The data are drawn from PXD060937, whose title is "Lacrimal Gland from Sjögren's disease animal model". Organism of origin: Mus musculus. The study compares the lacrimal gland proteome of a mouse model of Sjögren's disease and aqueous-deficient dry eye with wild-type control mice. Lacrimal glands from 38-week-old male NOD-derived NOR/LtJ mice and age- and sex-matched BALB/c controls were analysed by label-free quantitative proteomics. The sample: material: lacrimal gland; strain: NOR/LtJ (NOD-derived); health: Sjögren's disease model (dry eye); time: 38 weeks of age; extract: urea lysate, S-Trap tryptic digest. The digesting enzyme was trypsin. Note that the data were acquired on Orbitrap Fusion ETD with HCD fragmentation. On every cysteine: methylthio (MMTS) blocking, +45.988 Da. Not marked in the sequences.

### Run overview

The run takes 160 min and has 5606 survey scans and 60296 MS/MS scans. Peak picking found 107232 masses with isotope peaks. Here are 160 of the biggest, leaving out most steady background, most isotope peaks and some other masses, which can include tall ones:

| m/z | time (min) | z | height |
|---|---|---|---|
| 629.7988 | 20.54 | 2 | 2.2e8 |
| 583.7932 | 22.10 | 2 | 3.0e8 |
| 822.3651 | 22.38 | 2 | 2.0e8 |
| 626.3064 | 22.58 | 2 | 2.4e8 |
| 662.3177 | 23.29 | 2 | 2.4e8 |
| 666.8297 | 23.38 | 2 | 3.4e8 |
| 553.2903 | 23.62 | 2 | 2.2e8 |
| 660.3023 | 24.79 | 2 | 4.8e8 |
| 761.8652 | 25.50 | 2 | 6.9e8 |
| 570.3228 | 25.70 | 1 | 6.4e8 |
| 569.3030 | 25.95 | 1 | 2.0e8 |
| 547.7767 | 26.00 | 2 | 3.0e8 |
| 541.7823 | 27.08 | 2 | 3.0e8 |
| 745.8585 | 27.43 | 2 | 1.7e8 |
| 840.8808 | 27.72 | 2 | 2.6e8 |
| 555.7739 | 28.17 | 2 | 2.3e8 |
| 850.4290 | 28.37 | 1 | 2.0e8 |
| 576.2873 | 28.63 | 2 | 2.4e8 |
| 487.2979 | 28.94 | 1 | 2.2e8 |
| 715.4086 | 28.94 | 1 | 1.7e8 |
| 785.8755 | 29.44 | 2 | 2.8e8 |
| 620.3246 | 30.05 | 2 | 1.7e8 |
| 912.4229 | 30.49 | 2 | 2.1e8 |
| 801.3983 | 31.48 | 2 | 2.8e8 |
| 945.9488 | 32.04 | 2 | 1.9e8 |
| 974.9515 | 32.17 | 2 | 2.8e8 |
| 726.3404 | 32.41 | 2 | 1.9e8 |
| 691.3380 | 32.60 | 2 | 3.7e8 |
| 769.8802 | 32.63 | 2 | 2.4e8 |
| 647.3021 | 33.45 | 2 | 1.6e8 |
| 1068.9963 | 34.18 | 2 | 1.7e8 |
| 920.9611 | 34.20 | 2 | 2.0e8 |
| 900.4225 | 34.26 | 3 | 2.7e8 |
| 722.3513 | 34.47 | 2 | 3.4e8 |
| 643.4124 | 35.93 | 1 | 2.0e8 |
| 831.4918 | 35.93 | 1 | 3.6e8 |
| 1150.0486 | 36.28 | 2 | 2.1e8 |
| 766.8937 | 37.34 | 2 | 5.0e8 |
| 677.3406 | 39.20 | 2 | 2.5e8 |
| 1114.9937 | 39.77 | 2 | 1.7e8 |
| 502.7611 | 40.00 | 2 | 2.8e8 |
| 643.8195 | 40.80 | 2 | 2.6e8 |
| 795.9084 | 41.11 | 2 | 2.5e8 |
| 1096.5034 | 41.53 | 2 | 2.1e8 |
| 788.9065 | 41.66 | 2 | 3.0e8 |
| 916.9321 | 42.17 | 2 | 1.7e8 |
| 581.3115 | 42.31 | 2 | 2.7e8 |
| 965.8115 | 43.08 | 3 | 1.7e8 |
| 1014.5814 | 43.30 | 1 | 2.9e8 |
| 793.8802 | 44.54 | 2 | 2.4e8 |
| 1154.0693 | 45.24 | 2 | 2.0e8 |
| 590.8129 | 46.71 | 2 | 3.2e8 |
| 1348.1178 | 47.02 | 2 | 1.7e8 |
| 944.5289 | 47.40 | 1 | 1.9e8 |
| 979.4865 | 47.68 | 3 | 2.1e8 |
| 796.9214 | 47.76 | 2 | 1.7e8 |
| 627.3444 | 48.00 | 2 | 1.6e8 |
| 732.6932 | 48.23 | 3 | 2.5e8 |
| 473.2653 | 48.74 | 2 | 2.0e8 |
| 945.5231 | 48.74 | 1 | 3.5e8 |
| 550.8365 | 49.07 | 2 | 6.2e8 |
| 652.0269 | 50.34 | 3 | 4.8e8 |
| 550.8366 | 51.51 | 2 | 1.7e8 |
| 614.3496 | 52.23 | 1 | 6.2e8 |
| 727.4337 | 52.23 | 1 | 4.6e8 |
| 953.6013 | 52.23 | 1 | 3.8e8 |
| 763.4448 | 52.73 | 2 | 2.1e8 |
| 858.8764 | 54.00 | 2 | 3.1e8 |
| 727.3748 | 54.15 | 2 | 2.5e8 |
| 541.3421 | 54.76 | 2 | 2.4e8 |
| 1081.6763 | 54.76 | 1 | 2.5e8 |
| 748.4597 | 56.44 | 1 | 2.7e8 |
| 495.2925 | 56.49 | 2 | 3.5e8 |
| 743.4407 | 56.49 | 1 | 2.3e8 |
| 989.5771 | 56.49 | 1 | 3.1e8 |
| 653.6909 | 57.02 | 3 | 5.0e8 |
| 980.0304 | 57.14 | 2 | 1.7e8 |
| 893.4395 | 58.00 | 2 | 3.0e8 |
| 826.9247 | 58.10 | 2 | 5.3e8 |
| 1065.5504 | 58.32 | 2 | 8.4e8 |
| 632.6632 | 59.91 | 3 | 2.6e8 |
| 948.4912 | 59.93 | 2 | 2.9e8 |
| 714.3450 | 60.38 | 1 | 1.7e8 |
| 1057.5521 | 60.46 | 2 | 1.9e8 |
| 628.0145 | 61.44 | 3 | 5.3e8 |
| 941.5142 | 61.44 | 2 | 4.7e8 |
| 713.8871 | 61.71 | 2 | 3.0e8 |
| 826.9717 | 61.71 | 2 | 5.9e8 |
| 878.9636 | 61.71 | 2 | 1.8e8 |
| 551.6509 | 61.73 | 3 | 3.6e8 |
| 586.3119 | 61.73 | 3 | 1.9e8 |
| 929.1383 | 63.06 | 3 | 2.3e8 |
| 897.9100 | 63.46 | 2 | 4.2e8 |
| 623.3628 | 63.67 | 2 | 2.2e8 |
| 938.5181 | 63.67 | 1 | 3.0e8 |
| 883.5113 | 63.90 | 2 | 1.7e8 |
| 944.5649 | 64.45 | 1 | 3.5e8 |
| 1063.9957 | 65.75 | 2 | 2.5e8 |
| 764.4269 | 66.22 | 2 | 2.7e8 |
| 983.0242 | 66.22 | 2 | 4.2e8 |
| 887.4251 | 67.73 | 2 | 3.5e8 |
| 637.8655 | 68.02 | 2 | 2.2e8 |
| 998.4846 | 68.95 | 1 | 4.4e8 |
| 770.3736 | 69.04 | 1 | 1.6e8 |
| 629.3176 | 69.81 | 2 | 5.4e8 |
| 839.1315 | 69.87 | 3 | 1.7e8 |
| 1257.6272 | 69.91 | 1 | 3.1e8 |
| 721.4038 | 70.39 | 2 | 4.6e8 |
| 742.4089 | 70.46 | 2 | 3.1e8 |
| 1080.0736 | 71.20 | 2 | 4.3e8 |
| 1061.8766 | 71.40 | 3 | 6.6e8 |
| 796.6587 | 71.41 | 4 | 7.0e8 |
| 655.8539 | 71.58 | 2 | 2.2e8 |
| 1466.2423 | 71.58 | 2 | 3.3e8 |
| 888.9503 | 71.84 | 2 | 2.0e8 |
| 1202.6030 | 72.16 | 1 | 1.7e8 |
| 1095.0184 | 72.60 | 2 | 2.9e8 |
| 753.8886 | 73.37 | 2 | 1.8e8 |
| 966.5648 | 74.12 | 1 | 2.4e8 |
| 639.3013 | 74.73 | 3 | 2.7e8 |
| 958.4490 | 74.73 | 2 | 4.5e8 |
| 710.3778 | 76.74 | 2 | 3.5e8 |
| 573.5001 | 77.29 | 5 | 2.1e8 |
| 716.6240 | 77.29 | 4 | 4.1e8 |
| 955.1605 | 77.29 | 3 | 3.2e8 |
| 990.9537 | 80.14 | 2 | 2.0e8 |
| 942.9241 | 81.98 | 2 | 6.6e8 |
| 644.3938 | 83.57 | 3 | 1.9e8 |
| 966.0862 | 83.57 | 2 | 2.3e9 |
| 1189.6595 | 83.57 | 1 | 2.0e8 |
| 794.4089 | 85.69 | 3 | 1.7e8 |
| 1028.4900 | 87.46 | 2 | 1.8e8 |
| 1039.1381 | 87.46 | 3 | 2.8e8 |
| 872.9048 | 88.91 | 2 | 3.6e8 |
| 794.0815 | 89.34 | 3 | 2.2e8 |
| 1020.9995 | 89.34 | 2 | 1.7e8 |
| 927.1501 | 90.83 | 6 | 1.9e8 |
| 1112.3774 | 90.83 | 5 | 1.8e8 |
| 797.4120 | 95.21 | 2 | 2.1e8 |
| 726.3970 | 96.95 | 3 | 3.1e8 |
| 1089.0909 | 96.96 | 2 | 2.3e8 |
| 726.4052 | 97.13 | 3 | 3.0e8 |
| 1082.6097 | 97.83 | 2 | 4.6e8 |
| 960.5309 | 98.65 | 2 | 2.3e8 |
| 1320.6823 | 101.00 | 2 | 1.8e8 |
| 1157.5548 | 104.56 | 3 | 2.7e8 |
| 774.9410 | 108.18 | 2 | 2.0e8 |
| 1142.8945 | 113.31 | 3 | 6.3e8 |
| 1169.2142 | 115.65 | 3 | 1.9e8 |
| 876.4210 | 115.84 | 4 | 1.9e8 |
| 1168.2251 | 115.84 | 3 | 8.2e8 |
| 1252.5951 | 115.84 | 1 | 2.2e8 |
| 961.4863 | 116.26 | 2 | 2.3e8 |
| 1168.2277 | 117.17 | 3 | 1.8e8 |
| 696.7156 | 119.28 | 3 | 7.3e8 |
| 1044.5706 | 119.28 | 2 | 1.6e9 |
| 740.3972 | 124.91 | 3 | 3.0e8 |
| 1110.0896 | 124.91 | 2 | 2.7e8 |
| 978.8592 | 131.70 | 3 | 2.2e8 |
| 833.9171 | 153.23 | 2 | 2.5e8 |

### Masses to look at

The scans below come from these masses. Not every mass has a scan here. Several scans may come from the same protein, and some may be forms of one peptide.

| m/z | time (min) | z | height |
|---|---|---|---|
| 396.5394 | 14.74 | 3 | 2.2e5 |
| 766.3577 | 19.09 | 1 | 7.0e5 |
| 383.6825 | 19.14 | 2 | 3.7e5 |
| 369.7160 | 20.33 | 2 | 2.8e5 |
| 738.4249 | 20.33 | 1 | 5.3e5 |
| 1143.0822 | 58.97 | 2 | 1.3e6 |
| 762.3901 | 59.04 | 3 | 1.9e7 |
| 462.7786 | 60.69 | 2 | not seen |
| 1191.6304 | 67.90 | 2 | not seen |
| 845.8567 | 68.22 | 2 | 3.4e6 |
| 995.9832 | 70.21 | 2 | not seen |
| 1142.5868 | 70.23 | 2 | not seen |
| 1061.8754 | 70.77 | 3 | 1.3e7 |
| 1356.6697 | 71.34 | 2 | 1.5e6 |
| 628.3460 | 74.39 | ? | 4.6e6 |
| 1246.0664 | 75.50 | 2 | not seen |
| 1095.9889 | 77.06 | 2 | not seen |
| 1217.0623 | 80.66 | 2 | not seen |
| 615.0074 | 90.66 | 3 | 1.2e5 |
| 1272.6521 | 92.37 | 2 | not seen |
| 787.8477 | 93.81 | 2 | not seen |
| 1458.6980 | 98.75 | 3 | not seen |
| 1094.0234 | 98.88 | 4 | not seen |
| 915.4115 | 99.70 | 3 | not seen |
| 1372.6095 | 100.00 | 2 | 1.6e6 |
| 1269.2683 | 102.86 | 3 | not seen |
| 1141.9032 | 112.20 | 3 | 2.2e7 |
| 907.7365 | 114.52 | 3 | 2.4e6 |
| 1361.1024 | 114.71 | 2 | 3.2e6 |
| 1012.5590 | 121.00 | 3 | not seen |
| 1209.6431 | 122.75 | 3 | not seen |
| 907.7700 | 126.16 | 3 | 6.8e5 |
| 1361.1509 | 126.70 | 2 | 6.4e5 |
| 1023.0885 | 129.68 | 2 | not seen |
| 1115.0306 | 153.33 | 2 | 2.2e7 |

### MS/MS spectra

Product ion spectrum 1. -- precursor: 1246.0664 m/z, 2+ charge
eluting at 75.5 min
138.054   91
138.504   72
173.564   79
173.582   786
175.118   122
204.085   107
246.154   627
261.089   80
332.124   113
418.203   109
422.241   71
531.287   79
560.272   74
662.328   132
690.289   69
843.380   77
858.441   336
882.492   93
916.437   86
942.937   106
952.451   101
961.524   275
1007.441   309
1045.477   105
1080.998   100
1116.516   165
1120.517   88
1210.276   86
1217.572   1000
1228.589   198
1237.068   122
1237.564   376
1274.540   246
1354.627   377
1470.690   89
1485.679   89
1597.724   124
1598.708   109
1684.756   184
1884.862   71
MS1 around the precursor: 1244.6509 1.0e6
What each peak is: 175.118 (y1) | 246.154 (y2) | 418.203 (y4) | 531.287 (y5) | 662.328 (y6) | 858.441 (y8) | 1007.441 (y9) | 1120.517 (y10) | 1217.572 (y11) | 1354.627 (y12) | 1597.724 (y15) | 1684.756 (y16) | 1884.862 (y18) | 942.937 (y18++) | 261.089 (b2) | 332.124 (b3) | 1274.540 (b13) | 690.289 (b7-H2O) | 1237.068 (parent-H2O++) | 1237.564 (parent-NH3++)
Best match: MEAAGFTVSGADHPICPVMLGDAR
Confidence: 99%
Source protein: 2-amino-3-ketobutyrate coenzyme A ligase, mitochondrial (Gcat, O88986)

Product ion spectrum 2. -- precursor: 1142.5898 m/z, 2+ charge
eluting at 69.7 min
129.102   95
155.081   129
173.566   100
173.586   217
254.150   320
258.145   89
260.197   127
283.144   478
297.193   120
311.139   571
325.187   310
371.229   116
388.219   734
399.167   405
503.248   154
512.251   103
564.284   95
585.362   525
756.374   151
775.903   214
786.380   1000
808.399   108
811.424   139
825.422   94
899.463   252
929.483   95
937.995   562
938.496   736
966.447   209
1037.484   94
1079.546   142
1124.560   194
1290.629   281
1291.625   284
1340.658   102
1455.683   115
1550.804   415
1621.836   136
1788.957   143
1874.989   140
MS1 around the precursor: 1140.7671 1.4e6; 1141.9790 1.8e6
What each peak is: 260.197 (y2) | 585.362 (y5) | 1079.546 (y9) | 1340.658 (y11) | 1550.804 (y13) | 775.903 (y13++) | 1621.836 (y14) | 811.424 (y14++) | 1874.989 (y17) | 937.995 (y17++) | 311.139 (b2) | 564.284 (b5) | 129.102 (y1-H2O) | 371.229 (y3-H2O) | 929.483 (y17-NH3++) | 283.144 (a2) | 254.150 (VPG internal) | 325.187 (PIN internal) | 938.496 (y17++ M+1)
Best match: FYVPGVAPINFHQNDPVEIK
Confidence: 90%
Source protein: Transmembrane 9 superfamily member 4 (Tm9sf4, Q8BH24)

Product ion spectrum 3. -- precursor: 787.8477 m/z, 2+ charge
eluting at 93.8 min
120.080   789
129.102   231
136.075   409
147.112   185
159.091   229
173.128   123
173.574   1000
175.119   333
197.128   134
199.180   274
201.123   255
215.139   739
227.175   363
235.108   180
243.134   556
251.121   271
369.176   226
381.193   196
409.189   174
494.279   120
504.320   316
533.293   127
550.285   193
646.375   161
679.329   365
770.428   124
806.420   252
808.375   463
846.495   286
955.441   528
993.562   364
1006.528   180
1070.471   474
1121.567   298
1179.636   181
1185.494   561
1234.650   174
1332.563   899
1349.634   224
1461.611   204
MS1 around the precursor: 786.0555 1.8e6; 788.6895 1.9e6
What each peak is: 175.119 (y1) | 550.285 (y4) | 679.329 (y5) | 808.375 (y6) | 955.441 (y7) | 1070.471 (y8) | 1185.494 (y9) | 1332.563 (y10) | 1461.611 (y11) | 243.134 (b2) | 215.139 (a2) | 199.180 (LL-CO internal) | 227.175 (LL internal) | 120.080 (Imm-F)
Best match: IEFDDFEECLLR
Confidence: 99%
Source protein: NADH dehydrogenase [ubiquinone] iron-sulfur protein 5 (Ndufs5, Q99LY9)

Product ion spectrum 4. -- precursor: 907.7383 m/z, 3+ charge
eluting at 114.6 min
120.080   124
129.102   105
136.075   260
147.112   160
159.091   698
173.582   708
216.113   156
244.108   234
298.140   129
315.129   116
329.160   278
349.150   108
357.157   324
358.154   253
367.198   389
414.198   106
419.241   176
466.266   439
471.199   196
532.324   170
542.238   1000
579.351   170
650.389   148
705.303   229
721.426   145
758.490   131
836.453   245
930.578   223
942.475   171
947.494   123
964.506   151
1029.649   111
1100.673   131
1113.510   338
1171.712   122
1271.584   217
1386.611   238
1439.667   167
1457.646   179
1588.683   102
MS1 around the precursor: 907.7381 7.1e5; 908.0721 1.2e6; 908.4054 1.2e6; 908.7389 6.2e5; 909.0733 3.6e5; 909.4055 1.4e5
What each peak is: 147.112 (y1) | 367.198 (y3) | 466.266 (y4) | 579.351 (y5) | 650.389 (y6) | 721.426 (y7) | 836.453 (y8) | 964.506 (y9) | 1113.510 (y10) | 1271.584 (y12) | 1386.611 (y13) | 1457.646 (y14) | 1588.683 (y15) | 357.157 (b3) | 471.199 (b4) | 542.238 (b5) | 705.303 (b6) | 129.102 (y1-H2O) | 947.494 (y9-NH3) | 329.160 (a3) | 216.113 (GW-CO internal) | 244.108 (GW internal) | 315.129 (QDA internal) | 349.150 (NAY internal) | 358.154 (GWN internal) | 136.075 (Imm-Y) | 159.091 (Imm-W)
Best match: (+42.01)-AGWNAYIDSLMADGTCQDAAIVGYK
Confidence: 99%
Source protein: Profilin-1 (Pfn1, P62962)

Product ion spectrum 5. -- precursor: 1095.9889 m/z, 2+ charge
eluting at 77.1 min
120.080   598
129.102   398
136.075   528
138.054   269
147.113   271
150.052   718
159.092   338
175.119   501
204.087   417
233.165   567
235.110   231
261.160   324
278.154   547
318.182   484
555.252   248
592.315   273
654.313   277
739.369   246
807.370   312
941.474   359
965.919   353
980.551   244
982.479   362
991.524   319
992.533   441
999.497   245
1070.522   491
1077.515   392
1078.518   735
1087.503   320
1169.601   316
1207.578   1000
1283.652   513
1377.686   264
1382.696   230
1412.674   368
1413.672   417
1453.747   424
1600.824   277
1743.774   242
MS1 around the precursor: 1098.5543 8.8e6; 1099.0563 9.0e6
What each peak is: 147.113 (y1) | 278.154 (y2) | 592.315 (y5) | 941.474 (y8) | 1070.522 (y9) | 1207.578 (y10) | 1377.686 (y12) | 807.370 (y14++) | 965.919 (y17++) | 261.160 (b2) | 318.182 (b3) | 129.102 (y1-H2O) | 233.165 (a2) | 120.080 (Imm-F)
Best match: FLGMESCGIHETTFNSIMK
Confidence: 99%
Source protein: Actin, cytoplasmic 2 (Actg1, P63260) (or a close relative)

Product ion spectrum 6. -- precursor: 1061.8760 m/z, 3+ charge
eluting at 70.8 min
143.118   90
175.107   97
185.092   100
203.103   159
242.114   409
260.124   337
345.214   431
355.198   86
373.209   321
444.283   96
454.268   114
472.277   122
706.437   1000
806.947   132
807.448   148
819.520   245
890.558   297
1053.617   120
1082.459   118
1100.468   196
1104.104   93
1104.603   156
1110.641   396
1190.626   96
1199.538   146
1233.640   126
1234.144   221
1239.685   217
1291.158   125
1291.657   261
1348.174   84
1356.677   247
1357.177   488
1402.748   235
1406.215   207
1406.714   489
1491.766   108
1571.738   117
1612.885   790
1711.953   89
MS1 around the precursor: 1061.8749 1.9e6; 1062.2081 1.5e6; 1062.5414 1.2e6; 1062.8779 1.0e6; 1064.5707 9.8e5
What each peak is: 706.437 (y6) | 819.520 (y7) | 890.558 (y8) | 1053.617 (y9) | 1110.641 (y10) | 1239.685 (y11) | 1402.748 (y12) | 1612.885 (y14) | 806.947 (y14++) | 1711.953 (y15) | 1104.104 (y20++) | 1233.640 (y23++) | 1291.158 (y24++) | 1406.215 (y26++) | 203.103 (b2) | 260.124 (b3) | 373.209 (b4) | 472.277 (b5) | 1571.738 (b16) | 1348.174 (y25-NH3++) | 185.092 (b2-H2O) | 242.114 (b3-H2O) | 355.198 (b4-H2O) | 454.268 (b5-H2O) | 175.107 (a2) | 345.214 (a4) | 444.283 (a5) | 807.448 (y14++ M+1) | 1104.603 (y20++ M+1) | 1234.144 (y23++ M+1) | 1291.657 (y24++ M+1) | 1406.714 (y26++ M+1)
Best match: TTGIVMDSGDGVTHTVPIYEGYALPHAILR
Confidence: 99%
Source protein: Actin, cytoplasmic 2 (Actg1, P63260) (or a close relative)

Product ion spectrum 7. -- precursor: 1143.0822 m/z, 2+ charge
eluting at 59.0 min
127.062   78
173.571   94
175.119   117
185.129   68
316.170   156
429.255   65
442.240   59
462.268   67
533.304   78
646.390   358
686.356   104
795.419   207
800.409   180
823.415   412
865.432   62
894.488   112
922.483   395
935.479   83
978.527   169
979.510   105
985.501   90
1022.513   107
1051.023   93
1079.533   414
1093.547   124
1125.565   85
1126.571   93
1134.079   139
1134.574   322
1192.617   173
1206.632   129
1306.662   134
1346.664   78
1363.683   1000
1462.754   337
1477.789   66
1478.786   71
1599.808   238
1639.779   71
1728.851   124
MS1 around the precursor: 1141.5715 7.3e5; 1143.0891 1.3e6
What each peak is: 175.119 (y1) | 462.268 (y4) | 533.304 (y5) | 646.390 (y6) | 935.479 (y9) | 1022.513 (y10) | 1079.533 (y11) | 1192.617 (y12) | 1306.662 (y13) | 1363.683 (y14) | 1462.754 (y15) | 1599.808 (y16) | 800.409 (y16++) | 1728.851 (y17) | 985.501 (y19++) | 1051.023 (y20++) | 185.129 (b2) | 316.170 (b3) | 429.255 (b4) | 686.356 (b6) | 823.415 (b7) | 922.483 (b8) | 979.510 (b9) | 1093.547 (b10) | 1206.632 (b11) | 1639.779 (b16) | 1346.664 (y14-NH3) | 795.419 (a7) | 894.488 (a8) | 1134.079 (parent-H2O++) | 1134.574 (parent-NH3++)
Best match: LAMLQEHVGNLGSSSDLASTVR
Confidence: 99%
Source protein: Cytoskeleton-associated protein 4 (Ckap4, Q8BMK4)

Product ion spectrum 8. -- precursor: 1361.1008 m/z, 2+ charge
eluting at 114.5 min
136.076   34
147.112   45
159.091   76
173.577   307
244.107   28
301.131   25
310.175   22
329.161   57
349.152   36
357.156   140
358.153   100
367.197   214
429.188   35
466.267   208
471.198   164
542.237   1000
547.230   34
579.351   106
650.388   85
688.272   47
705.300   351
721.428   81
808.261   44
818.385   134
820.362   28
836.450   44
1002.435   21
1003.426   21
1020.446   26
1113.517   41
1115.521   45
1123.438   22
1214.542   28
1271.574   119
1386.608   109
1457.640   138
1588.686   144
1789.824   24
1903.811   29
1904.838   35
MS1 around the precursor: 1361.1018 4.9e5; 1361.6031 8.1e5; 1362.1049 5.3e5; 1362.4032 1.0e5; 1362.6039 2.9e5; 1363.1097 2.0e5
The same neutral mass as scan 4, in a different charge state and at about the same time. The peaks in common include that scan's y6, y7, y8, y10, y12, y13, y14 and y15.
What each peak is: 147.112 (y1) | 310.175 (y2) | 367.197 (y3) | 466.267 (y4) | 579.351 (y5) | 650.388 (y6) | 721.428 (y7) | 836.450 (y8) | 1113.517 (y10) | 1214.542 (y11) | 1271.574 (y12) | 1386.608 (y13) | 1457.640 (y14) | 1588.686 (y15) | 1903.811 (y18) | 357.156 (b3) | 471.198 (b4) | 542.237 (b5) | 705.300 (b6) | 818.385 (b7) | 1020.446 (b9) | 688.272 (b6-NH3) | 1002.435 (b9-H2O) | 1003.426 (b9-NH3) | 1115.521 (b10-H2O) | 329.161 (a3) | 244.107 (GW internal) | 301.131 (WN internal) | 349.152 (NAY internal) | 358.153 (GWN internal) | 429.188 (GWNA internal) | 136.076 (Imm-Y) | 159.091 (Imm-W)
Best match: (+42.01)-AGWNAYIDSLMADGTCQDAAIVGYK
Confidence: 99%
Source protein: Profilin-1 (Pfn1, P62962)

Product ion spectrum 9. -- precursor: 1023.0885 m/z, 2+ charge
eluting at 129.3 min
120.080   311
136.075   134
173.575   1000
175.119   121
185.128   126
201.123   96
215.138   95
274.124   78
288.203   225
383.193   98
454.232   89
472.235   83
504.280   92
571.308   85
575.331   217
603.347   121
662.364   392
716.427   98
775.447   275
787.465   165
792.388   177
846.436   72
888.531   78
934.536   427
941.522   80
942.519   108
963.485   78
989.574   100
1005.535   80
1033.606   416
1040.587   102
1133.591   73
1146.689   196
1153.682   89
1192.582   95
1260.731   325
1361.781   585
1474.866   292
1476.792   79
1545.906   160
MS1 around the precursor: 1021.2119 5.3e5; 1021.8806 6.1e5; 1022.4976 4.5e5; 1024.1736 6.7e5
What each peak is: 175.119 (y1) | 288.203 (y2) | 504.280 (y4) | 603.347 (y5) | 716.427 (y6) | 787.465 (y7) | 934.536 (y8) | 1033.606 (y9) | 1146.689 (y10) | 1260.731 (y11) | 1361.781 (y12) | 1474.866 (y13) | 1545.906 (y14) | 185.128 (b2) | 571.308 (b6) | 201.123 (VT internal) | 215.138 (LT internal) | 120.080 (Imm-F)
Best match: LAVSEALTNLVFALVTDLR
Confidence: 99%
Source protein: Phosphoribosylformylglycinamidine synthase (Pfas, Q5SUR0)

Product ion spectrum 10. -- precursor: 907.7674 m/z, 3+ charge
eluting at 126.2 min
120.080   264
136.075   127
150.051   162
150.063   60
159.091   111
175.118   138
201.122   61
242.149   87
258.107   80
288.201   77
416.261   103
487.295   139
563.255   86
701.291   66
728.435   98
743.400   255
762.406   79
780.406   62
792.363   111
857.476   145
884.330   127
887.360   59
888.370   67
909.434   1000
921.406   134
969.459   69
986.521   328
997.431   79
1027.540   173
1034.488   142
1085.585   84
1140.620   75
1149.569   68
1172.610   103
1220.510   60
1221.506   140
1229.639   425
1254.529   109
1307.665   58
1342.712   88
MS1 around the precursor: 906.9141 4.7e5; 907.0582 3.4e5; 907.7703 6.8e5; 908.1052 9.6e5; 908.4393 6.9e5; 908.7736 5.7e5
What each peak is: 175.118 (y1) | 563.255 (y4) | 792.363 (y6) | 921.406 (y7) | 1034.488 (y8) | 701.291 (b6) | 887.360 (b7) | 1220.510 (b10) | 120.080 (Imm-F) | 159.091 (Imm-W)
Best match: DTHAFEWFADLLQLLETQMQER
Confidence: 90%
Source protein: NADPH oxidase 2 (Cybb, Q61093)

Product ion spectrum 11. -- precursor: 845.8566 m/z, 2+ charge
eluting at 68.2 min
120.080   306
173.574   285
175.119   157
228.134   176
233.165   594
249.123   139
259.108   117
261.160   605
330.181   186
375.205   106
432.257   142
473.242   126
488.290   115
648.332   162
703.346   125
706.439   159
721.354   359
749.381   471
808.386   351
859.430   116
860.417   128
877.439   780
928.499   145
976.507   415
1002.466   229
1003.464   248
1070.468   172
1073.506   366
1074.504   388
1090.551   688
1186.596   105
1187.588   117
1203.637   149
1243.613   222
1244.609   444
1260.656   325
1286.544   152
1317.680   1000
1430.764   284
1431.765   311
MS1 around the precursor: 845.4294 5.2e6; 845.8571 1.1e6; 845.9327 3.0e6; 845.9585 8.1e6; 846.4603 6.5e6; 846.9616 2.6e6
What each peak is: 721.354 (y6) | 808.386 (y7) | 1070.468 (y9) | 1286.544 (y11) | 703.346 (y6-H2O) | 259.108 (b2-H2O) | 249.123 (a2) | 120.080 (Imm-F)
Best match: EFGASECISPQDFSK
Confidence: 90%
Source protein: Alcohol dehydrogenase class-3 (Adh5, P28474)
Probable co-eluting peptide: LFIGGLNVQTSESGLR [z=2] - 175.119 (y1) | 261.160 (b2) | 432.257 (y4) | 488.290 (b5) | 648.332 (y6) | 749.381 (y7) | 877.439 (y8) | 976.507 (y9) | 1090.551 (y10) | 1203.637 (y11) | 1260.656 (y12) | 1317.680 (y13) | 1430.764 (y14)

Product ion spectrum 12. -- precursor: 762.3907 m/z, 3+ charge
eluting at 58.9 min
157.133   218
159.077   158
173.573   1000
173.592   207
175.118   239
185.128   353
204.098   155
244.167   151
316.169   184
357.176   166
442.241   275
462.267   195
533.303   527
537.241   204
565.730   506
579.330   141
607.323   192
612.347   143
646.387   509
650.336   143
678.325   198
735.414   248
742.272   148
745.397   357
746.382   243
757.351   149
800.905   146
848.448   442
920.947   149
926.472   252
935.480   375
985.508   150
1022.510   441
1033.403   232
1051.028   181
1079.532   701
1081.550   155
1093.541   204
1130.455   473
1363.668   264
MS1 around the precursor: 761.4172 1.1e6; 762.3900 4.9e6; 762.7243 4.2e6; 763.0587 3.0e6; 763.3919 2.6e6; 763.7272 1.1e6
Same neutral mass as scan 7, in a different charge state and at about the same time. Recurring here: scan 7's y5, y6, y9, y10, y11, y14, y19++ and y20++.
What each peak is: 175.118 (y1) | 462.267 (y4) | 533.303 (y5) | 646.387 (y6) | 848.448 (y8) | 935.480 (y9) | 1022.510 (y10) | 1079.532 (y11) | 1363.668 (y14) | 985.508 (y19++) | 1051.028 (y20++) | 185.128 (b2) | 316.169 (b3) | 1093.541 (b10) | 157.133 (a2) | 159.077 (AS internal)
Best match: LAMLQEHVGNLGSSSDLASTVR
Confidence: 99%
Source protein: Cytoskeleton-associated protein 4 (Ckap4, Q8BMK4)

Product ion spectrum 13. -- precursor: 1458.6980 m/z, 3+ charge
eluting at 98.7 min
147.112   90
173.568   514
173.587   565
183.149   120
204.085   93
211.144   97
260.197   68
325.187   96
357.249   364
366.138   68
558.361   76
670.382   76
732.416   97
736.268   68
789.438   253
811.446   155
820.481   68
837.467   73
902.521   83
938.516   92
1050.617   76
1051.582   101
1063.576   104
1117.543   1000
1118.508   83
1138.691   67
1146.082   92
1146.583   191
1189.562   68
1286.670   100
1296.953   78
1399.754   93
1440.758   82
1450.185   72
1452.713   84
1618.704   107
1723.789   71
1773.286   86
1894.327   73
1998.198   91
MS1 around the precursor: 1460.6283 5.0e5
What each peak is: 147.112 (y1) | 260.197 (y2) | 357.249 (y3) | 1138.691 (y10) | 1399.754 (y12-NH3) | 1452.713 (parent-NH3+++)
Best match: LNQATVTSNRPGLFYGQCSEICGSNHSFMPIVLEMVPLK selected as M+1
Confidence: 20%
Other contenders: LNQATVTSNRPGLFYGQCSEICGSN(+0.98)HSFMPIVLEMVPLK [15%]; LN(+0.98)QATVTSNRPGLFYGQCSEICGSNHSFMPIVLEMVPLK [10%]; LNQATVTSN(+0.98)RPGLFYGQCSEICGSNHSFMPIVLEMVPLK [5%]
Source protein: Cytochrome c oxidase subunit 2 (Mtco2, P00405), if the peptide is right

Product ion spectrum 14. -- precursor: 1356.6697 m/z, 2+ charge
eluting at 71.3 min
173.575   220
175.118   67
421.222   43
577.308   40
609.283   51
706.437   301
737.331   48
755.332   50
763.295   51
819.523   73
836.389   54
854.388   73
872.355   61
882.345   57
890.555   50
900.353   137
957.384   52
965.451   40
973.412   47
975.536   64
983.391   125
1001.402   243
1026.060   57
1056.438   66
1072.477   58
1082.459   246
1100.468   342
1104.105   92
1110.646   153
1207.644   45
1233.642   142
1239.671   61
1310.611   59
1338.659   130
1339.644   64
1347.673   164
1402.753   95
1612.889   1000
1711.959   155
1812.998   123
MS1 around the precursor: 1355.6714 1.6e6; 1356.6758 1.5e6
Against scan 6, the neutral mass is about 471.28 Da lighter. Shared peaks include that scan's y7, y8, y10, y12, y14, y15, y20++ and y23++. Shifted by that mass: that scan's b16 to 1100.468 (b11 here).
What each peak is: 175.118 (y1) | 706.437 (y6) | 819.523 (y7) | 890.555 (y8) | 1110.646 (y10) | 1402.753 (y12) | 1612.889 (y14) | 1711.959 (y15) | 1812.998 (y16) | 975.536 (y17++) | 1026.060 (y18++) | 1104.105 (y20++) | 1233.642 (y23++) | 763.295 (b8) | 900.353 (b9) | 1001.402 (b10) | 1100.468 (b11) | 1310.611 (b13) | 882.345 (b9-H2O) | 983.391 (b10-H2O) | 1082.459 (b11-H2O) | 872.355 (a9) | 973.412 (a10) | 1072.477 (a11) | 1347.673 (parent-H2O++)
Best match: MDSGDGVTHTVPIYEGYALPHAILR
Confidence: 99%
Source protein: Actin, cytoplasmic 2 (Actg1, P63260) (or a close relative)

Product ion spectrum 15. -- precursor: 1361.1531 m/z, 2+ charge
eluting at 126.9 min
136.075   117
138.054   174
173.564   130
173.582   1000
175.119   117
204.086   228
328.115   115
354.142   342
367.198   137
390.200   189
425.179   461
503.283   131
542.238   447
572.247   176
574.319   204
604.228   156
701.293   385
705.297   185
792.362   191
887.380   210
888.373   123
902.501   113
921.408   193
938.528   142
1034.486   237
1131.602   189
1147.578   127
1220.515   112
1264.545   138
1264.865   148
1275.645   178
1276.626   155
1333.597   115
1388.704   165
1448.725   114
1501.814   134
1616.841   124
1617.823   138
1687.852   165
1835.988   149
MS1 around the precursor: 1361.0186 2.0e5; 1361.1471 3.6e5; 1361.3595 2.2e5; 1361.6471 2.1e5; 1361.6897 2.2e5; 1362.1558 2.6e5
The same neutral mass as scan 10, in a different charge state. Recurring here: scan 10's b6, b10, y1, y6, y7 and y8.
What each peak is: 175.119 (y1) | 792.362 (y6) | 921.408 (y7) | 1034.486 (y8) | 1147.578 (y9) | 1275.645 (y10) | 1388.704 (y11) | 1501.814 (y12) | 1616.841 (y13) | 1687.852 (y14) | 354.142 (b3) | 425.179 (b4) | 572.247 (b5) | 701.293 (b6) | 887.380 (b7) | 1220.515 (b10) | 1333.597 (b11)
Best match: DTHAFEWFADLLQLLETQMQER
Confidence: 99%
Source protein: NADPH oxidase 2 (Cybb, Q61093)
Probable co-eluting peptide: IVPDDFETMLNSNINDLLMVTYLANLTQSQIALNEK [z=3] - 390.200 (y3) | 503.283 (y4) | 574.319 (y5) | 902.501 (y8) | 1131.602 (y10)

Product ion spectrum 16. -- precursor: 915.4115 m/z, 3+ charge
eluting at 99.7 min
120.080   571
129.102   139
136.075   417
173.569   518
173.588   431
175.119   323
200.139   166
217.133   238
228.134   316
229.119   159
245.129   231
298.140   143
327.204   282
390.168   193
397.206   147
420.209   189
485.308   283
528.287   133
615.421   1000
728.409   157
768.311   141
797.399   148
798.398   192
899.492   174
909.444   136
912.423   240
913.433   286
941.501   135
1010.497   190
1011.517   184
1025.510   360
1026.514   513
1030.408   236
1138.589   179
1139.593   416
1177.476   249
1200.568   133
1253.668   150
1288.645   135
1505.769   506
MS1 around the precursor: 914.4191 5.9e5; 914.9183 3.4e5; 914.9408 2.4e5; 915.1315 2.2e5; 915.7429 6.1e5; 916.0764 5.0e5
What each peak is: 420.209 (y4) | 768.311 (y7) | 1030.408 (y9) | 1177.476 (y10) | 229.119 (b2) | 129.102 (y1-H2O) | 298.140 (b3-H2O) | 397.206 (b4-H2O) | 390.168 (PYE internal) | 120.080 (Imm-F) | 136.075 (Imm-Y)
Best match: LDSVESVLPYEYTAFDFCQASEGK
Confidence: 60%
Source protein: Transmembrane 9 superfamily member 2 (Tm9sf2, P58021), if the peptide is right

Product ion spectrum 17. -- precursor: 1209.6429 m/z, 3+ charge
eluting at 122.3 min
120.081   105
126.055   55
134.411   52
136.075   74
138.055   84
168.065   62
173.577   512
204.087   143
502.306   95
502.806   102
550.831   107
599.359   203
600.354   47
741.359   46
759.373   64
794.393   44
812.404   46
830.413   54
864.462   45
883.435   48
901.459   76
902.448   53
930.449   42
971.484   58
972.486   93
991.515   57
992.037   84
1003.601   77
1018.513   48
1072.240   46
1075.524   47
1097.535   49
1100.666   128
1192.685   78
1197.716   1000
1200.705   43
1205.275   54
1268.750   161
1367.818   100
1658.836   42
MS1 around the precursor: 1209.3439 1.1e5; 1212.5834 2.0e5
What each peak is: 1003.601 (y9) | 502.306 (y9++) | 1100.666 (y10) | 550.831 (y10++) | 1197.716 (y11) | 599.359 (y11++) | 1268.750 (y12) | 1367.818 (y13) | 759.373 (b10) | 830.413 (b11) | 901.459 (b12) | 972.486 (b13) | 992.037 (y19-NH3++) | 741.359 (b10-H2O) | 812.404 (b11-H2O) | 883.435 (b12-H2O) | 502.806 (y9++ M+1)
Best match: GSSGASVAAAAAAAVAVVESMVTATEVAPPPPPVEVPIR
Confidence: 60%
Source protein: Chromodomain-helicase-DNA-binding protein 4 (Chd4, Q6PDQ2), if the peptide is right

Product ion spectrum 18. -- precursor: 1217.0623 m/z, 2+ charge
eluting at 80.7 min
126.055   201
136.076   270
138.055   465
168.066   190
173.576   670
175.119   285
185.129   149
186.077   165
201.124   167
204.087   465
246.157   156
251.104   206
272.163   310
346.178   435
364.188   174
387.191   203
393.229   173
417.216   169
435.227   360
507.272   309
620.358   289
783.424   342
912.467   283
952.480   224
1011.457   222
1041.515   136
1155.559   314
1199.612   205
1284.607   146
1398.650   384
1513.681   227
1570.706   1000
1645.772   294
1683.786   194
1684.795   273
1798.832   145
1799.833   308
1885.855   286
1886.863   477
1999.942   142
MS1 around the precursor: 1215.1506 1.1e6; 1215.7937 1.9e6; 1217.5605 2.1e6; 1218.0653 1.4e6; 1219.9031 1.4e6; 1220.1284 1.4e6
What each peak is: 175.119 (y1) | 246.157 (y2) | 393.229 (y3) | 507.272 (y4) | 620.358 (y5) | 783.424 (y6) | 912.467 (y7) | 1041.515 (y8) | 1155.559 (y9) | 1284.607 (y10) | 1398.650 (y11) | 1513.681 (y12) | 1570.706 (y13) | 1683.786 (y14) | 1798.832 (y15) | 1885.855 (y16) | 251.104 (b2) | 364.188 (b3) | 435.227 (b4) | 346.178 (b3-H2O) | 417.216 (b4-H2O) | 185.129 (IA internal) | 201.124 (SI internal) | 272.163 (SIA internal) | 387.191 (ALSD internal) | 136.076 (Imm-Y) | 1684.795 (y14 M+1) | 1799.833 (y15 M+1) | 1886.863 (y16 M+1)
Best match: YSIALSDIGDNENEEYLNFAR
Confidence: 99%
Source protein: NADPH oxidase 2 (Cybb, Q61093)

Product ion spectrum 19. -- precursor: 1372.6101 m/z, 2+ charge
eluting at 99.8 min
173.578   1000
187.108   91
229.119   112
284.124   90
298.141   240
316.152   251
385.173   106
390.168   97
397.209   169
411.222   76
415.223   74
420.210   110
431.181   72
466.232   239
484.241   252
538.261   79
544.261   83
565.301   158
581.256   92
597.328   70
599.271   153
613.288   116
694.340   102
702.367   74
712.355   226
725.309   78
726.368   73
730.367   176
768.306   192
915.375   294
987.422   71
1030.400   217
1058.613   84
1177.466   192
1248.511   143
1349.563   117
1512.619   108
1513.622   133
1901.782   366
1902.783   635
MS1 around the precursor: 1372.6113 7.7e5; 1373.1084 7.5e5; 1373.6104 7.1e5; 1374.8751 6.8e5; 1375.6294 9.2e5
What each peak is: 420.210 (y4) | 768.306 (y7) | 915.375 (y8) | 1030.400 (y9) | 1177.466 (y10) | 1248.511 (y11) | 1349.563 (y12) | 1512.619 (y13) | 1901.782 (y16) | 229.119 (b2) | 316.152 (b3) | 415.223 (b4) | 544.261 (b5) | 730.367 (b7) | 187.108 (y2-NH3) | 298.141 (b3-H2O) | 397.209 (b4-H2O) | 613.288 (b6-H2O) | 712.355 (b7-H2O) | 702.367 (a7) | 390.168 (PYE internal) | 431.181 (DSVE internal) | 1513.622 (y13 M+1) | 1902.783 (y16 M+1)
Best match: LDSVESVLPYEYTAFDFCQASEGK
Confidence: 99%
Source protein: Transmembrane 9 superfamily member 2 (Tm9sf2, P58021)

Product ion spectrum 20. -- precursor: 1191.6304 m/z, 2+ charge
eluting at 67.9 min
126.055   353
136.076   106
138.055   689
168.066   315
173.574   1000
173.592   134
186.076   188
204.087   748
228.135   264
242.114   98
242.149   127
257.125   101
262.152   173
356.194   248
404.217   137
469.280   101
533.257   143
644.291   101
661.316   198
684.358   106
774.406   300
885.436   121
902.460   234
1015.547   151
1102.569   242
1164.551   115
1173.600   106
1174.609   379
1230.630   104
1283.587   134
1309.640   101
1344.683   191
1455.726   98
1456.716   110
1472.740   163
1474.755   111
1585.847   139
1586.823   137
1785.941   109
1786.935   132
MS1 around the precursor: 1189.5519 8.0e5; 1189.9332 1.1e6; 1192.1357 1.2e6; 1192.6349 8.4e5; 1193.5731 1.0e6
What each peak is: 404.217 (y3) | 533.257 (y4) | 661.316 (y5) | 774.406 (y6) | 902.460 (y7) | 1015.547 (y8) | 1102.569 (y9) | 1230.630 (y10) | 1344.683 (y11) | 1472.740 (y12) | 1785.941 (y15) | 228.135 (b2) | 356.194 (b3) | 469.280 (b4) | 644.291 (y5-NH3) | 885.436 (y7-NH3) | 1455.726 (y12-NH3) | 1786.935 (y15 M+1)
Best match: VQQLQSLLQNQSLQLQEQEK
Confidence: 99%
Source protein: TRAF3-interacting JNK-activating modulator (Traf3ip3, Q8C0G2)

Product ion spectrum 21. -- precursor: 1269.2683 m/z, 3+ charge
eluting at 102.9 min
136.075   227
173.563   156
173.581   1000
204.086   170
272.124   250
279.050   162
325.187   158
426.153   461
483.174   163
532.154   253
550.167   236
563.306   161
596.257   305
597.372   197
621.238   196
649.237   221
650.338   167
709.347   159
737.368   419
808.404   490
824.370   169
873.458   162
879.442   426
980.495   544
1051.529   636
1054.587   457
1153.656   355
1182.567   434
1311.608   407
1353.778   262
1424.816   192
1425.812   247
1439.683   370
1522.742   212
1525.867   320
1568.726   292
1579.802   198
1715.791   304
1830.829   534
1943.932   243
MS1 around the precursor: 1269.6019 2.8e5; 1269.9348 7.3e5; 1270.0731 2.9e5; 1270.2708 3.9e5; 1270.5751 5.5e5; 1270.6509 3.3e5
What each peak is: 597.372 (y5) | 1054.587 (y9) | 1153.656 (y10) | 1353.778 (y12) | 1424.816 (y13) | 1525.867 (y14) | 1522.742 (y27++) | 279.050 (b2) | 550.167 (b5) | 649.237 (b6) | 532.154 (b5-H2O) | 621.238 (a6) | 272.124 (VDG internal) | 136.075 (Imm-Y) | 1425.812 (y13 M+1)
Best match: ECVDGVLGGNDYNENNINQWTASIVEQSITHLVK
Confidence: 90%
Source protein: Dynein light chain Tctex-type 3 (Dynlt3, P56387)
Probable co-eluting peptide: LCYVALDFEQEMATAASSSSLEK [z=2] - 426.153 (b3) | 563.306 (y5) | 596.257 (b5) | 650.338 (y6) | 709.347 (b6) | 737.368 (y7) | 808.404 (y8) | 824.370 (b7) | 879.442 (y9) | 980.495 (y10) | 1051.529 (y11) | 1182.567 (y12) | 1311.608 (y13) | 1439.683 (y14) | 1568.726 (y15) | 1715.791 (y16)

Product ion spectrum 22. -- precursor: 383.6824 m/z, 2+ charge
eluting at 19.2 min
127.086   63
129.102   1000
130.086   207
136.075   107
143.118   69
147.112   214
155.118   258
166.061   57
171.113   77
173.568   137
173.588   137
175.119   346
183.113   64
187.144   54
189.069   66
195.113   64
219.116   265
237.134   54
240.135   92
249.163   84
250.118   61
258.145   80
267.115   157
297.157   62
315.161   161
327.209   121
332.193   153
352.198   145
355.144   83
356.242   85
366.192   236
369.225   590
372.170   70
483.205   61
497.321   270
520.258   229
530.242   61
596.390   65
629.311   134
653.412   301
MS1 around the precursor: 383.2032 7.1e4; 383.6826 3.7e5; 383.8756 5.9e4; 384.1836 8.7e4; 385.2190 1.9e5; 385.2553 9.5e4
What each peak is: 147.112 (y1) | 332.193 (y3) | 520.258 (y5) | 129.102 (y1-H2O) | 130.086 (y1-NH3) | 258.145 (y2-NH3) | 315.161 (y3-NH3) | 183.113 (b2-CH4SO) | 240.135 (b3-CH4SO) | 219.116 (a2)
Best match: M(+15.99)VGMGQK
Confidence: 95%
Source protein: Actin, cytoplasmic 2 (Actg1, P63260) (or a close relative)

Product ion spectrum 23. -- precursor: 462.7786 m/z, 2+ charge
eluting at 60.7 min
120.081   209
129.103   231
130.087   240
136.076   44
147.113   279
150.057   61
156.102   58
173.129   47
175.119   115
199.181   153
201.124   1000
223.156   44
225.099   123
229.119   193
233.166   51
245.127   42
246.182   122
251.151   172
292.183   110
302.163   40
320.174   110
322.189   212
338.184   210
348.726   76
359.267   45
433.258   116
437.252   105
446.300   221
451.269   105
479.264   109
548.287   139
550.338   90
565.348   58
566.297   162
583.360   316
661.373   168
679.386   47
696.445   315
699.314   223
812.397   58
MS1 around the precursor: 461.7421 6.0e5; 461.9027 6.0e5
What each peak is: 147.113 (y1) | 246.182 (y2) | 359.267 (y3) | 446.300 (y4) | 583.360 (y5) | 292.183 (y5++) | 696.445 (y6) | 348.726 (y6++) | 229.119 (b2) | 479.264 (b4) | 566.297 (b5) | 679.386 (b6) | 129.103 (y1-H2O) | 130.087 (y1-NH3) | 565.348 (y5-H2O) | 548.287 (b5-H2O) | 661.373 (b6-H2O) | 201.124 (a2) | 451.269 (a4) | 223.156 (LH-CO internal) | 225.099 (HS internal) | 251.151 (LH internal) | 320.174 (LHS-H2O internal) | 338.184 (LHS internal) | 437.252 (HSIV internal)
Best match: DILHSIVK
Confidence: 99%
Source protein: 26S proteasome non-ATPase regulatory subunit 11 (Psmd11, Q8BG32)

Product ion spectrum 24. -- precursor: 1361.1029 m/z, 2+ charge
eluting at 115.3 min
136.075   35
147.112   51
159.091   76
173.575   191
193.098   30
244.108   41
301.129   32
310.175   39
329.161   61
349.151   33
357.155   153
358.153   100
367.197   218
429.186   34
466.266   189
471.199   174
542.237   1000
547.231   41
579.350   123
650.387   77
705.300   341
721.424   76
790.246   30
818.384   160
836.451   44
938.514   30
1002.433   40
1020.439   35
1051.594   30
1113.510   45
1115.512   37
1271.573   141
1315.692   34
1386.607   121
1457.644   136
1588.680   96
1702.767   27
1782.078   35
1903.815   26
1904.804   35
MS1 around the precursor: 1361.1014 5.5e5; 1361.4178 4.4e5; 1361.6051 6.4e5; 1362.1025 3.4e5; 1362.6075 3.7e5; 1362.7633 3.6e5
The same neutral mass as scan 4, in a different charge state. Shared peaks include that scan's y6, y7, y8, y10, y12, y13, y14 and y15.
What each peak is: 147.112 (y1) | 310.175 (y2) | 367.197 (y3) | 466.266 (y4) | 579.350 (y5) | 650.387 (y6) | 721.424 (y7) | 836.451 (y8) | 1113.510 (y10) | 1271.573 (y12) | 1386.607 (y13) | 1457.644 (y14) | 1588.680 (y15) | 1903.815 (y18) | 357.155 (b3) | 471.199 (b4) | 542.237 (b5) | 705.300 (b6) | 818.384 (b7) | 1020.439 (b9) | 1002.433 (b9-H2O) | 1115.512 (b10-H2O) | 329.161 (a3) | 244.108 (GW internal) | 301.129 (WN internal) | 349.151 (NAY internal) | 358.153 (GWN internal) | 429.186 (GWNA internal) | 136.075 (Imm-Y) | 159.091 (Imm-W) | 1904.804 (y18 M+1)
Best match: (+42.01)-AGWNAYIDSLMADGTCQDAAIVGYK
Confidence: 99%
Source protein: Profilin-1 (Pfn1, P62962)

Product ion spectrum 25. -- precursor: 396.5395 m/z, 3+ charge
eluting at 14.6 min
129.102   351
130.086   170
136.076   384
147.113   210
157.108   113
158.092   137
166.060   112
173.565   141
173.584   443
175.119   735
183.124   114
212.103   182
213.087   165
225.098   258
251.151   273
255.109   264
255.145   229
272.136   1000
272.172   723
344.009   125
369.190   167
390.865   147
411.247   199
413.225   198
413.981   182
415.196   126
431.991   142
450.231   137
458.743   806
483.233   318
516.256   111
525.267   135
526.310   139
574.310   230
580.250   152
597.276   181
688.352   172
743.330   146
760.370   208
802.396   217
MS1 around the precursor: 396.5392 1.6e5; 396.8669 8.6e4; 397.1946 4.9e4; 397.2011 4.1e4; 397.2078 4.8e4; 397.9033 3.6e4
What each peak is: 175.119 (y1) | 272.172 (y2) | 458.743 (y7++) | 516.256 (y8++) | 272.136 (b2) | 369.190 (b3) | 483.233 (b4) | 597.276 (b5) | 157.108 (y1-H2O) | 158.092 (y1-NH3) | 255.145 (y2-NH3) | 411.247 (y3-NH3) | 574.310 (y4-NH3) | 688.352 (y5-NH3) | 802.396 (y6-NH3) | 450.231 (y7-NH3++) | 255.109 (b2-NH3) | 580.250 (b5-NH3) | 390.865 (parent-NH3+++) | 212.103 (PN internal) | 213.087 (DP internal) | 136.076 (Imm-Y)
Best match: RDPNNYRPR
Confidence: 99%
Source protein: ATP-binding cassette sub-family E member 1 (Abce1, P61222)

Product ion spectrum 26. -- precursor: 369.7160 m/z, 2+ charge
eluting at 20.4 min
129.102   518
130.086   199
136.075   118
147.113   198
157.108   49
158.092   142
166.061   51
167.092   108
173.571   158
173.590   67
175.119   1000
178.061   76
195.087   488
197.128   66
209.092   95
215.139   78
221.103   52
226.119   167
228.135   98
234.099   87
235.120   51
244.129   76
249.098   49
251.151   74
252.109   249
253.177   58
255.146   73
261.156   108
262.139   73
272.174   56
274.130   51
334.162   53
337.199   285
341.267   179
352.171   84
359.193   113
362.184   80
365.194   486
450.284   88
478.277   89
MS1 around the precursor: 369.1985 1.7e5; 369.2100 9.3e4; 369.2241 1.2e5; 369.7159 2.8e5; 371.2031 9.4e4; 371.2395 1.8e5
What each peak is: 147.113 (y1) | 261.156 (y2) | 195.087 (b2) | 252.109 (b3) | 365.194 (b4) | 478.277 (b5) | 129.102 (y1-H2O) | 130.086 (y1-NH3) | 244.129 (y2-NH3) | 234.099 (b3-H2O) | 167.092 (a2) | 337.199 (a4) | 450.284 (a5) | 228.135 (GGL internal)
Best match: HGGLINK
Confidence: 95%
Source protein: Profilin-1 (Pfn1, P62962) (or a close relative)

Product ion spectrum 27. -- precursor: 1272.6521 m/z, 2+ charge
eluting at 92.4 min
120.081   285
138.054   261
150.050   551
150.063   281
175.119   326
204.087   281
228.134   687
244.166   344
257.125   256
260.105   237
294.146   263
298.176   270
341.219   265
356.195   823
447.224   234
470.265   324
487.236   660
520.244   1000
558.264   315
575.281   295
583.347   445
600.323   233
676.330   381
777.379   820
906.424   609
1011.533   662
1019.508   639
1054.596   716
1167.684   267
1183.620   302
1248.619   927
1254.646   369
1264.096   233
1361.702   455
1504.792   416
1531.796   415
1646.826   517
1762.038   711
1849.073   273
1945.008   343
What each peak is: 447.224 (y4) | 575.281 (y5) | 676.330 (y6) | 777.379 (y7) | 906.424 (y8) | 1019.508 (y9) | 1248.619 (y11) | 1361.702 (y12) | 1531.796 (y14) | 1646.826 (y15) | 1945.008 (y18) | 228.134 (b2) | 356.195 (b3) | 487.236 (b4) | 600.323 (b5) | 1183.620 (b11) | 257.125 (QQ internal)
Best match: VQQMIGQIDGLITQLETTQQDGK
Confidence: 99%
Source protein: Mitochondrial proton/calcium exchanger protein (Letm1, Q9Z2I0)

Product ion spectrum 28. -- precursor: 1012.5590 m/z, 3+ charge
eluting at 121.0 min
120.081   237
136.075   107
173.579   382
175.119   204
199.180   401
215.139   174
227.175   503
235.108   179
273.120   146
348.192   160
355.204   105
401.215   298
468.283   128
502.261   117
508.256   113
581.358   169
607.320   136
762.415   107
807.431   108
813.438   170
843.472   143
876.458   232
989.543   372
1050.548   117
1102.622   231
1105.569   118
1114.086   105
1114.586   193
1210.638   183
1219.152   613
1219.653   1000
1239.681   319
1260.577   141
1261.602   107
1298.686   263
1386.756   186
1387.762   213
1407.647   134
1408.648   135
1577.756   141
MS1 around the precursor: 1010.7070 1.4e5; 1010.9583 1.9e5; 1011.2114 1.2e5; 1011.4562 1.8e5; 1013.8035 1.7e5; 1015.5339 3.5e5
What each peak is: 175.119 (y1) | 401.215 (y3) | 502.261 (y4) | 762.415 (y6) | 876.458 (y7) | 989.543 (y8) | 1102.622 (y9) | 1239.681 (y10) | 1386.756 (y11) | 1114.086 (y18++) | 1219.152 (y20++) | 227.175 (b2) | 1105.569 (y18-NH3++) | 1210.638 (y20-NH3++) | 199.180 (a2) | 215.139 (LT internal) | 120.081 (Imm-F) | 1114.586 (y18++ M+1) | 1219.653 (y20++ M+1) | 1387.762 (y11 M+1)
Best match: LLLTGTPLQNNLEELFHLLNFLTPER
Confidence: 90%
Source protein: Chromodomain-helicase-DNA-binding protein 4 (Chd4, Q6PDQ2) (or a close relative)

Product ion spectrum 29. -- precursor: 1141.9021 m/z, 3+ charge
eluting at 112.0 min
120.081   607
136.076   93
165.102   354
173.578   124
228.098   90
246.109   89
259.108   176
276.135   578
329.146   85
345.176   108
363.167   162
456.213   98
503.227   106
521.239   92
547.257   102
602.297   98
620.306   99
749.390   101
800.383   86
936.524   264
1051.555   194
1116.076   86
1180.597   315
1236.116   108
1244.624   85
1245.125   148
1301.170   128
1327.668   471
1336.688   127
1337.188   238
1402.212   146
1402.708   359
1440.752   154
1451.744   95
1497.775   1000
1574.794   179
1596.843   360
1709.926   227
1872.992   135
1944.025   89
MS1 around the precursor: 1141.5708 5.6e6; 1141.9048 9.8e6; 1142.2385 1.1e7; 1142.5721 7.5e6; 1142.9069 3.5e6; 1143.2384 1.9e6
What each peak is: 1327.668 (y23++) | 1497.775 (y26++) | 1574.794 (y28-H2O++)
Best match: EQN(+0.98)GVQLTNSTLINPPQTPVEVQERETWSK
Confidence: 30%
Source protein: Sodium-dependent dopamine transporter (Slc6a3, Q61327), if the peptide is right

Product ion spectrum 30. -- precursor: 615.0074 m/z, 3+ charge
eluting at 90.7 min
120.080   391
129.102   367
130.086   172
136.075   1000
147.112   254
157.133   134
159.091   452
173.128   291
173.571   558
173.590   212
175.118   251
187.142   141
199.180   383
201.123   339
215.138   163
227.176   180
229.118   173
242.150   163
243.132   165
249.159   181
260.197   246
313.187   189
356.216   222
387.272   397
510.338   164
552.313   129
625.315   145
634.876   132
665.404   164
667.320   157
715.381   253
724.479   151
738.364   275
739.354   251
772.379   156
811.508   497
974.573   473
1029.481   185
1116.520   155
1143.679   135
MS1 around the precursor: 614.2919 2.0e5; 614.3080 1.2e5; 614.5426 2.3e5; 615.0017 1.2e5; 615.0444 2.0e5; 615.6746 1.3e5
What each peak is: 147.112 (y1) | 260.197 (y2) | 187.142 (y3++) | 510.338 (y4) | 724.479 (y6) | 811.508 (y7) | 974.573 (y8) | 129.102 (y1-H2O) | 130.086 (y1-NH3) | 634.876 (y11-H2O++) | 667.320 (b5-H2O) | 738.364 (b6-H2O) | 739.354 (b6-NH3) | 199.180 (LL-CO internal) | 215.138 (TI internal) | 227.176 (LL internal) | 242.150 (IQ internal) | 313.187 (IQA internal) | 136.075 (Imm-Y) | 159.091 (Imm-W)
Best match: QEWIQAIYSTIHLLK
Confidence: 99%
Source protein: Switch-associated protein 70 (Swap70, Q6A028)

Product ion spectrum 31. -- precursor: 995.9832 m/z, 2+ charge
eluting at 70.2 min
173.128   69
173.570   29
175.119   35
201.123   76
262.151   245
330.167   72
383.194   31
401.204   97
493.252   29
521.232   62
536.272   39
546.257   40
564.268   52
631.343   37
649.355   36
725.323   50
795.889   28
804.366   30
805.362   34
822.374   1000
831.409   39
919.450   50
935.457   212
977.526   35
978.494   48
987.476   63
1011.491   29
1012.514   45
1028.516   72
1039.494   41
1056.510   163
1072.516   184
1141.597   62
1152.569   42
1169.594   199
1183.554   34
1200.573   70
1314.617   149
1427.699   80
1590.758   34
What each peak is: 175.119 (y1) | 262.151 (y2) | 521.232 (y5) | 725.323 (y7) | 822.374 (y8) | 935.457 (y9) | 1072.516 (y10) | 1200.573 (y11) | 1314.617 (y12) | 1427.699 (y13) | 1590.758 (y14) | 795.889 (y14++) | 831.409 (y15++) | 201.123 (b2) | 330.167 (b3) | 401.204 (b4) | 564.268 (b5) | 919.450 (b8) | 1056.510 (b9) | 1169.594 (b10) | 804.366 (y8-H2O) | 1183.554 (y11-NH3) | 383.194 (b4-H2O) | 546.257 (b5-H2O) | 1039.494 (b9-NH3) | 1152.569 (b10-NH3) | 173.128 (a2) | 536.272 (a5) | 1028.516 (a9) | 1141.597 (a10) | 987.476 (parent-NH3++) | 493.252 (LNQH internal)
Best match: SLEAYLNQHLPGFGSDSR
Confidence: 99%
Source protein: Acyl-CoA dehydrogenase family member 11 (Acad11, Q80XL6)

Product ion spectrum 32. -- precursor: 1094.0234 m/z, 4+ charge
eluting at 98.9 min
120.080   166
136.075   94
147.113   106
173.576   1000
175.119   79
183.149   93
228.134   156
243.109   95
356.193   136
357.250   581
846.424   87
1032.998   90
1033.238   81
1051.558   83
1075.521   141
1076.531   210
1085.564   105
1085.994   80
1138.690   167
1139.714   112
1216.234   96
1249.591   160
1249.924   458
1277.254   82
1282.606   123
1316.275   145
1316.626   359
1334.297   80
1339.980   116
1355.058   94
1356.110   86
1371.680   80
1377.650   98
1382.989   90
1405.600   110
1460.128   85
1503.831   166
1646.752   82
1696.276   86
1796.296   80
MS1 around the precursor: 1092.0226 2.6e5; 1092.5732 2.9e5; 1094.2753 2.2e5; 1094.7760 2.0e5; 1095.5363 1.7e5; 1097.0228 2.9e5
What each peak is: 147.113 (y1) | 357.250 (y3) | 1138.690 (y10) | 1503.831 (y13) | 1356.110 (y24++) | 1249.591 (y33+++) | 1282.606 (y34+++) | 1316.275 (y35+++) | 1339.980 (y36+++) | 228.134 (b2) | 356.193 (b3) | 1085.564 (b10) | 120.080 (Imm-F) | 136.075 (Imm-Y) | 1249.924 (y33+++ M+1)
Best match: LNQATVTSNRPGLFYGQCSEICGSNHSFMPIVLEMVPLK
Confidence: 90%
Source protein: Cytochrome c oxidase subunit 2 (Mtco2, P00405)

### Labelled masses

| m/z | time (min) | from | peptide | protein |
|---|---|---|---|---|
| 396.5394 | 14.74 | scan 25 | RDPNNYRPR | Abce1 |
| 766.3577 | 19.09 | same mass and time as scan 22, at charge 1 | M(+15.99)VGMGQK | Actg1 (or a close relative) |
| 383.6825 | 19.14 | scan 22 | M(+15.99)VGMGQK | Actg1 (or a close relative) |
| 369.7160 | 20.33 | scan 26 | HGGLINK | Pfn1 (or a close relative) |
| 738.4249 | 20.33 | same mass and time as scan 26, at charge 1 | HGGLINK | Pfn1 (or a close relative) |
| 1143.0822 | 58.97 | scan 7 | LAMLQEHVGNLGSSSDLASTVR | Ckap4 |
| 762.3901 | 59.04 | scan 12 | LAMLQEHVGNLGSSSDLASTVR | Ckap4 |
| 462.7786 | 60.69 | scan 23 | DILHSIVK | Psmd11 |
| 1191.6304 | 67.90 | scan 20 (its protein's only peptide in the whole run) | VQQLQSLLQNQSLQLQEQEK | Traf3ip3 (rests on one peptide) |
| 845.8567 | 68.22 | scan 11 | EFGASECISPQDFSK | Adh5 |
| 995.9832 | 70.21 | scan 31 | SLEAYLNQHLPGFGSDSR | Acad11 |
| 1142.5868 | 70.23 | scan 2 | FYVPGVAPINFHQNDPVEIK | Tm9sf4 |
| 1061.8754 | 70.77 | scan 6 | TTGIVMDSGDGVTHTVPIYEGYALPHAILR | Actg1 (or a close relative) |
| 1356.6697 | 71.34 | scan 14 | MDSGDGVTHTVPIYEGYALPHAILR | Actg1 (or a close relative) |
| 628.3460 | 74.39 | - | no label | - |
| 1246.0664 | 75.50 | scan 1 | MEAAGFTVSGADHPICPVMLGDAR | Gcat |
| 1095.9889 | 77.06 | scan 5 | FLGMESCGIHETTFNSIMK | Actg1 (or a close relative) |
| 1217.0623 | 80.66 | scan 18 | YSIALSDIGDNENEEYLNFAR | Cybb |
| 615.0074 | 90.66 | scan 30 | QEWIQAIYSTIHLLK | Swap70 |
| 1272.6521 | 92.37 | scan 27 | VQQMIGQIDGLITQLETTQQDGK | Letm1 |
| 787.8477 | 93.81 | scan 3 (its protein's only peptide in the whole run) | IEFDDFEECLLR | Ndufs5 (rests on one peptide) |
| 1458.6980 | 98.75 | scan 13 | LNQATVTSNRPGLFYGQCSEICGSNHSFMPIVLEMVPLK selected as M+1 (only a guess) | Mtco2, if the peptide is right |
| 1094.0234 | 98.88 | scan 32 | LNQATVTSNRPGLFYGQCSEICGSNHSFMPIVLEMVPLK | Mtco2 |
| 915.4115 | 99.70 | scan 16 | LDSVESVLPYEYTAFDFCQASEGK (uncertain) | Tm9sf2, if the peptide is right |
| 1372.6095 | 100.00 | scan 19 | LDSVESVLPYEYTAFDFCQASEGK | Tm9sf2 |
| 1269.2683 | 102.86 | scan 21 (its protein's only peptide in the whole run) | ECVDGVLGGNDYNENNINQWTASIVEQSITHLVK | Dynlt3 (rests on one peptide) |
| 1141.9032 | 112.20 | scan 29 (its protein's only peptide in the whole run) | EQN(+0.98)GVQLTNSTLINPPQTPVEVQERETWSK (only a guess) | Slc6a3, if the peptide is right (rests on one peptide) |
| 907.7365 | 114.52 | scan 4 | (+42.01)-AGWNAYIDSLMADGTCQDAAIVGYK | Pfn1 |
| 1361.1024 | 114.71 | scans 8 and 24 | (+42.01)-AGWNAYIDSLMADGTCQDAAIVGYK | Pfn1 |
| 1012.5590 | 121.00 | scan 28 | LLLTGTPLQNNLEELFHLLNFLTPER | Chd4 (or a close relative) |
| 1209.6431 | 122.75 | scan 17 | GSSGASVAAAAAAAVAVVESMVTATEVAPPPPPVEVPIR (uncertain) | Chd4, if the peptide is right |
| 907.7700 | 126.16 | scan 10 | DTHAFEWFADLLQLLETQMQER | Cybb |
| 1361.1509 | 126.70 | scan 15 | DTHAFEWFADLLQLLETQMQER | Cybb |
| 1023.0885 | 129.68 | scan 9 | LAVSEALTNLVFALVTDLR | Pfas |
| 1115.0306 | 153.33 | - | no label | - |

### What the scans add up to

- Scans 4, 8, 24 and 26: 2 peptides of Profilin-1 (Pfn1, P62962). These scans cover residues 2-26 and 120-126 of its 140 residues. 1 of the peptides could also come from a close relative.
- Scans 5, 6, 14 and 22: 4 peptides of Actin, cytoplasmic 2 (Actg1, P63260). These scans cover residues 44-50, 148-177 and 266-284 of its 375 residues. Each could also come from a close relative.
- Scans 10, 15 and 18: 2 peptides of NADPH oxidase 2 (Cybb, Q61093). These scans cover residues 137-157 and 447-468 of its 570 residues.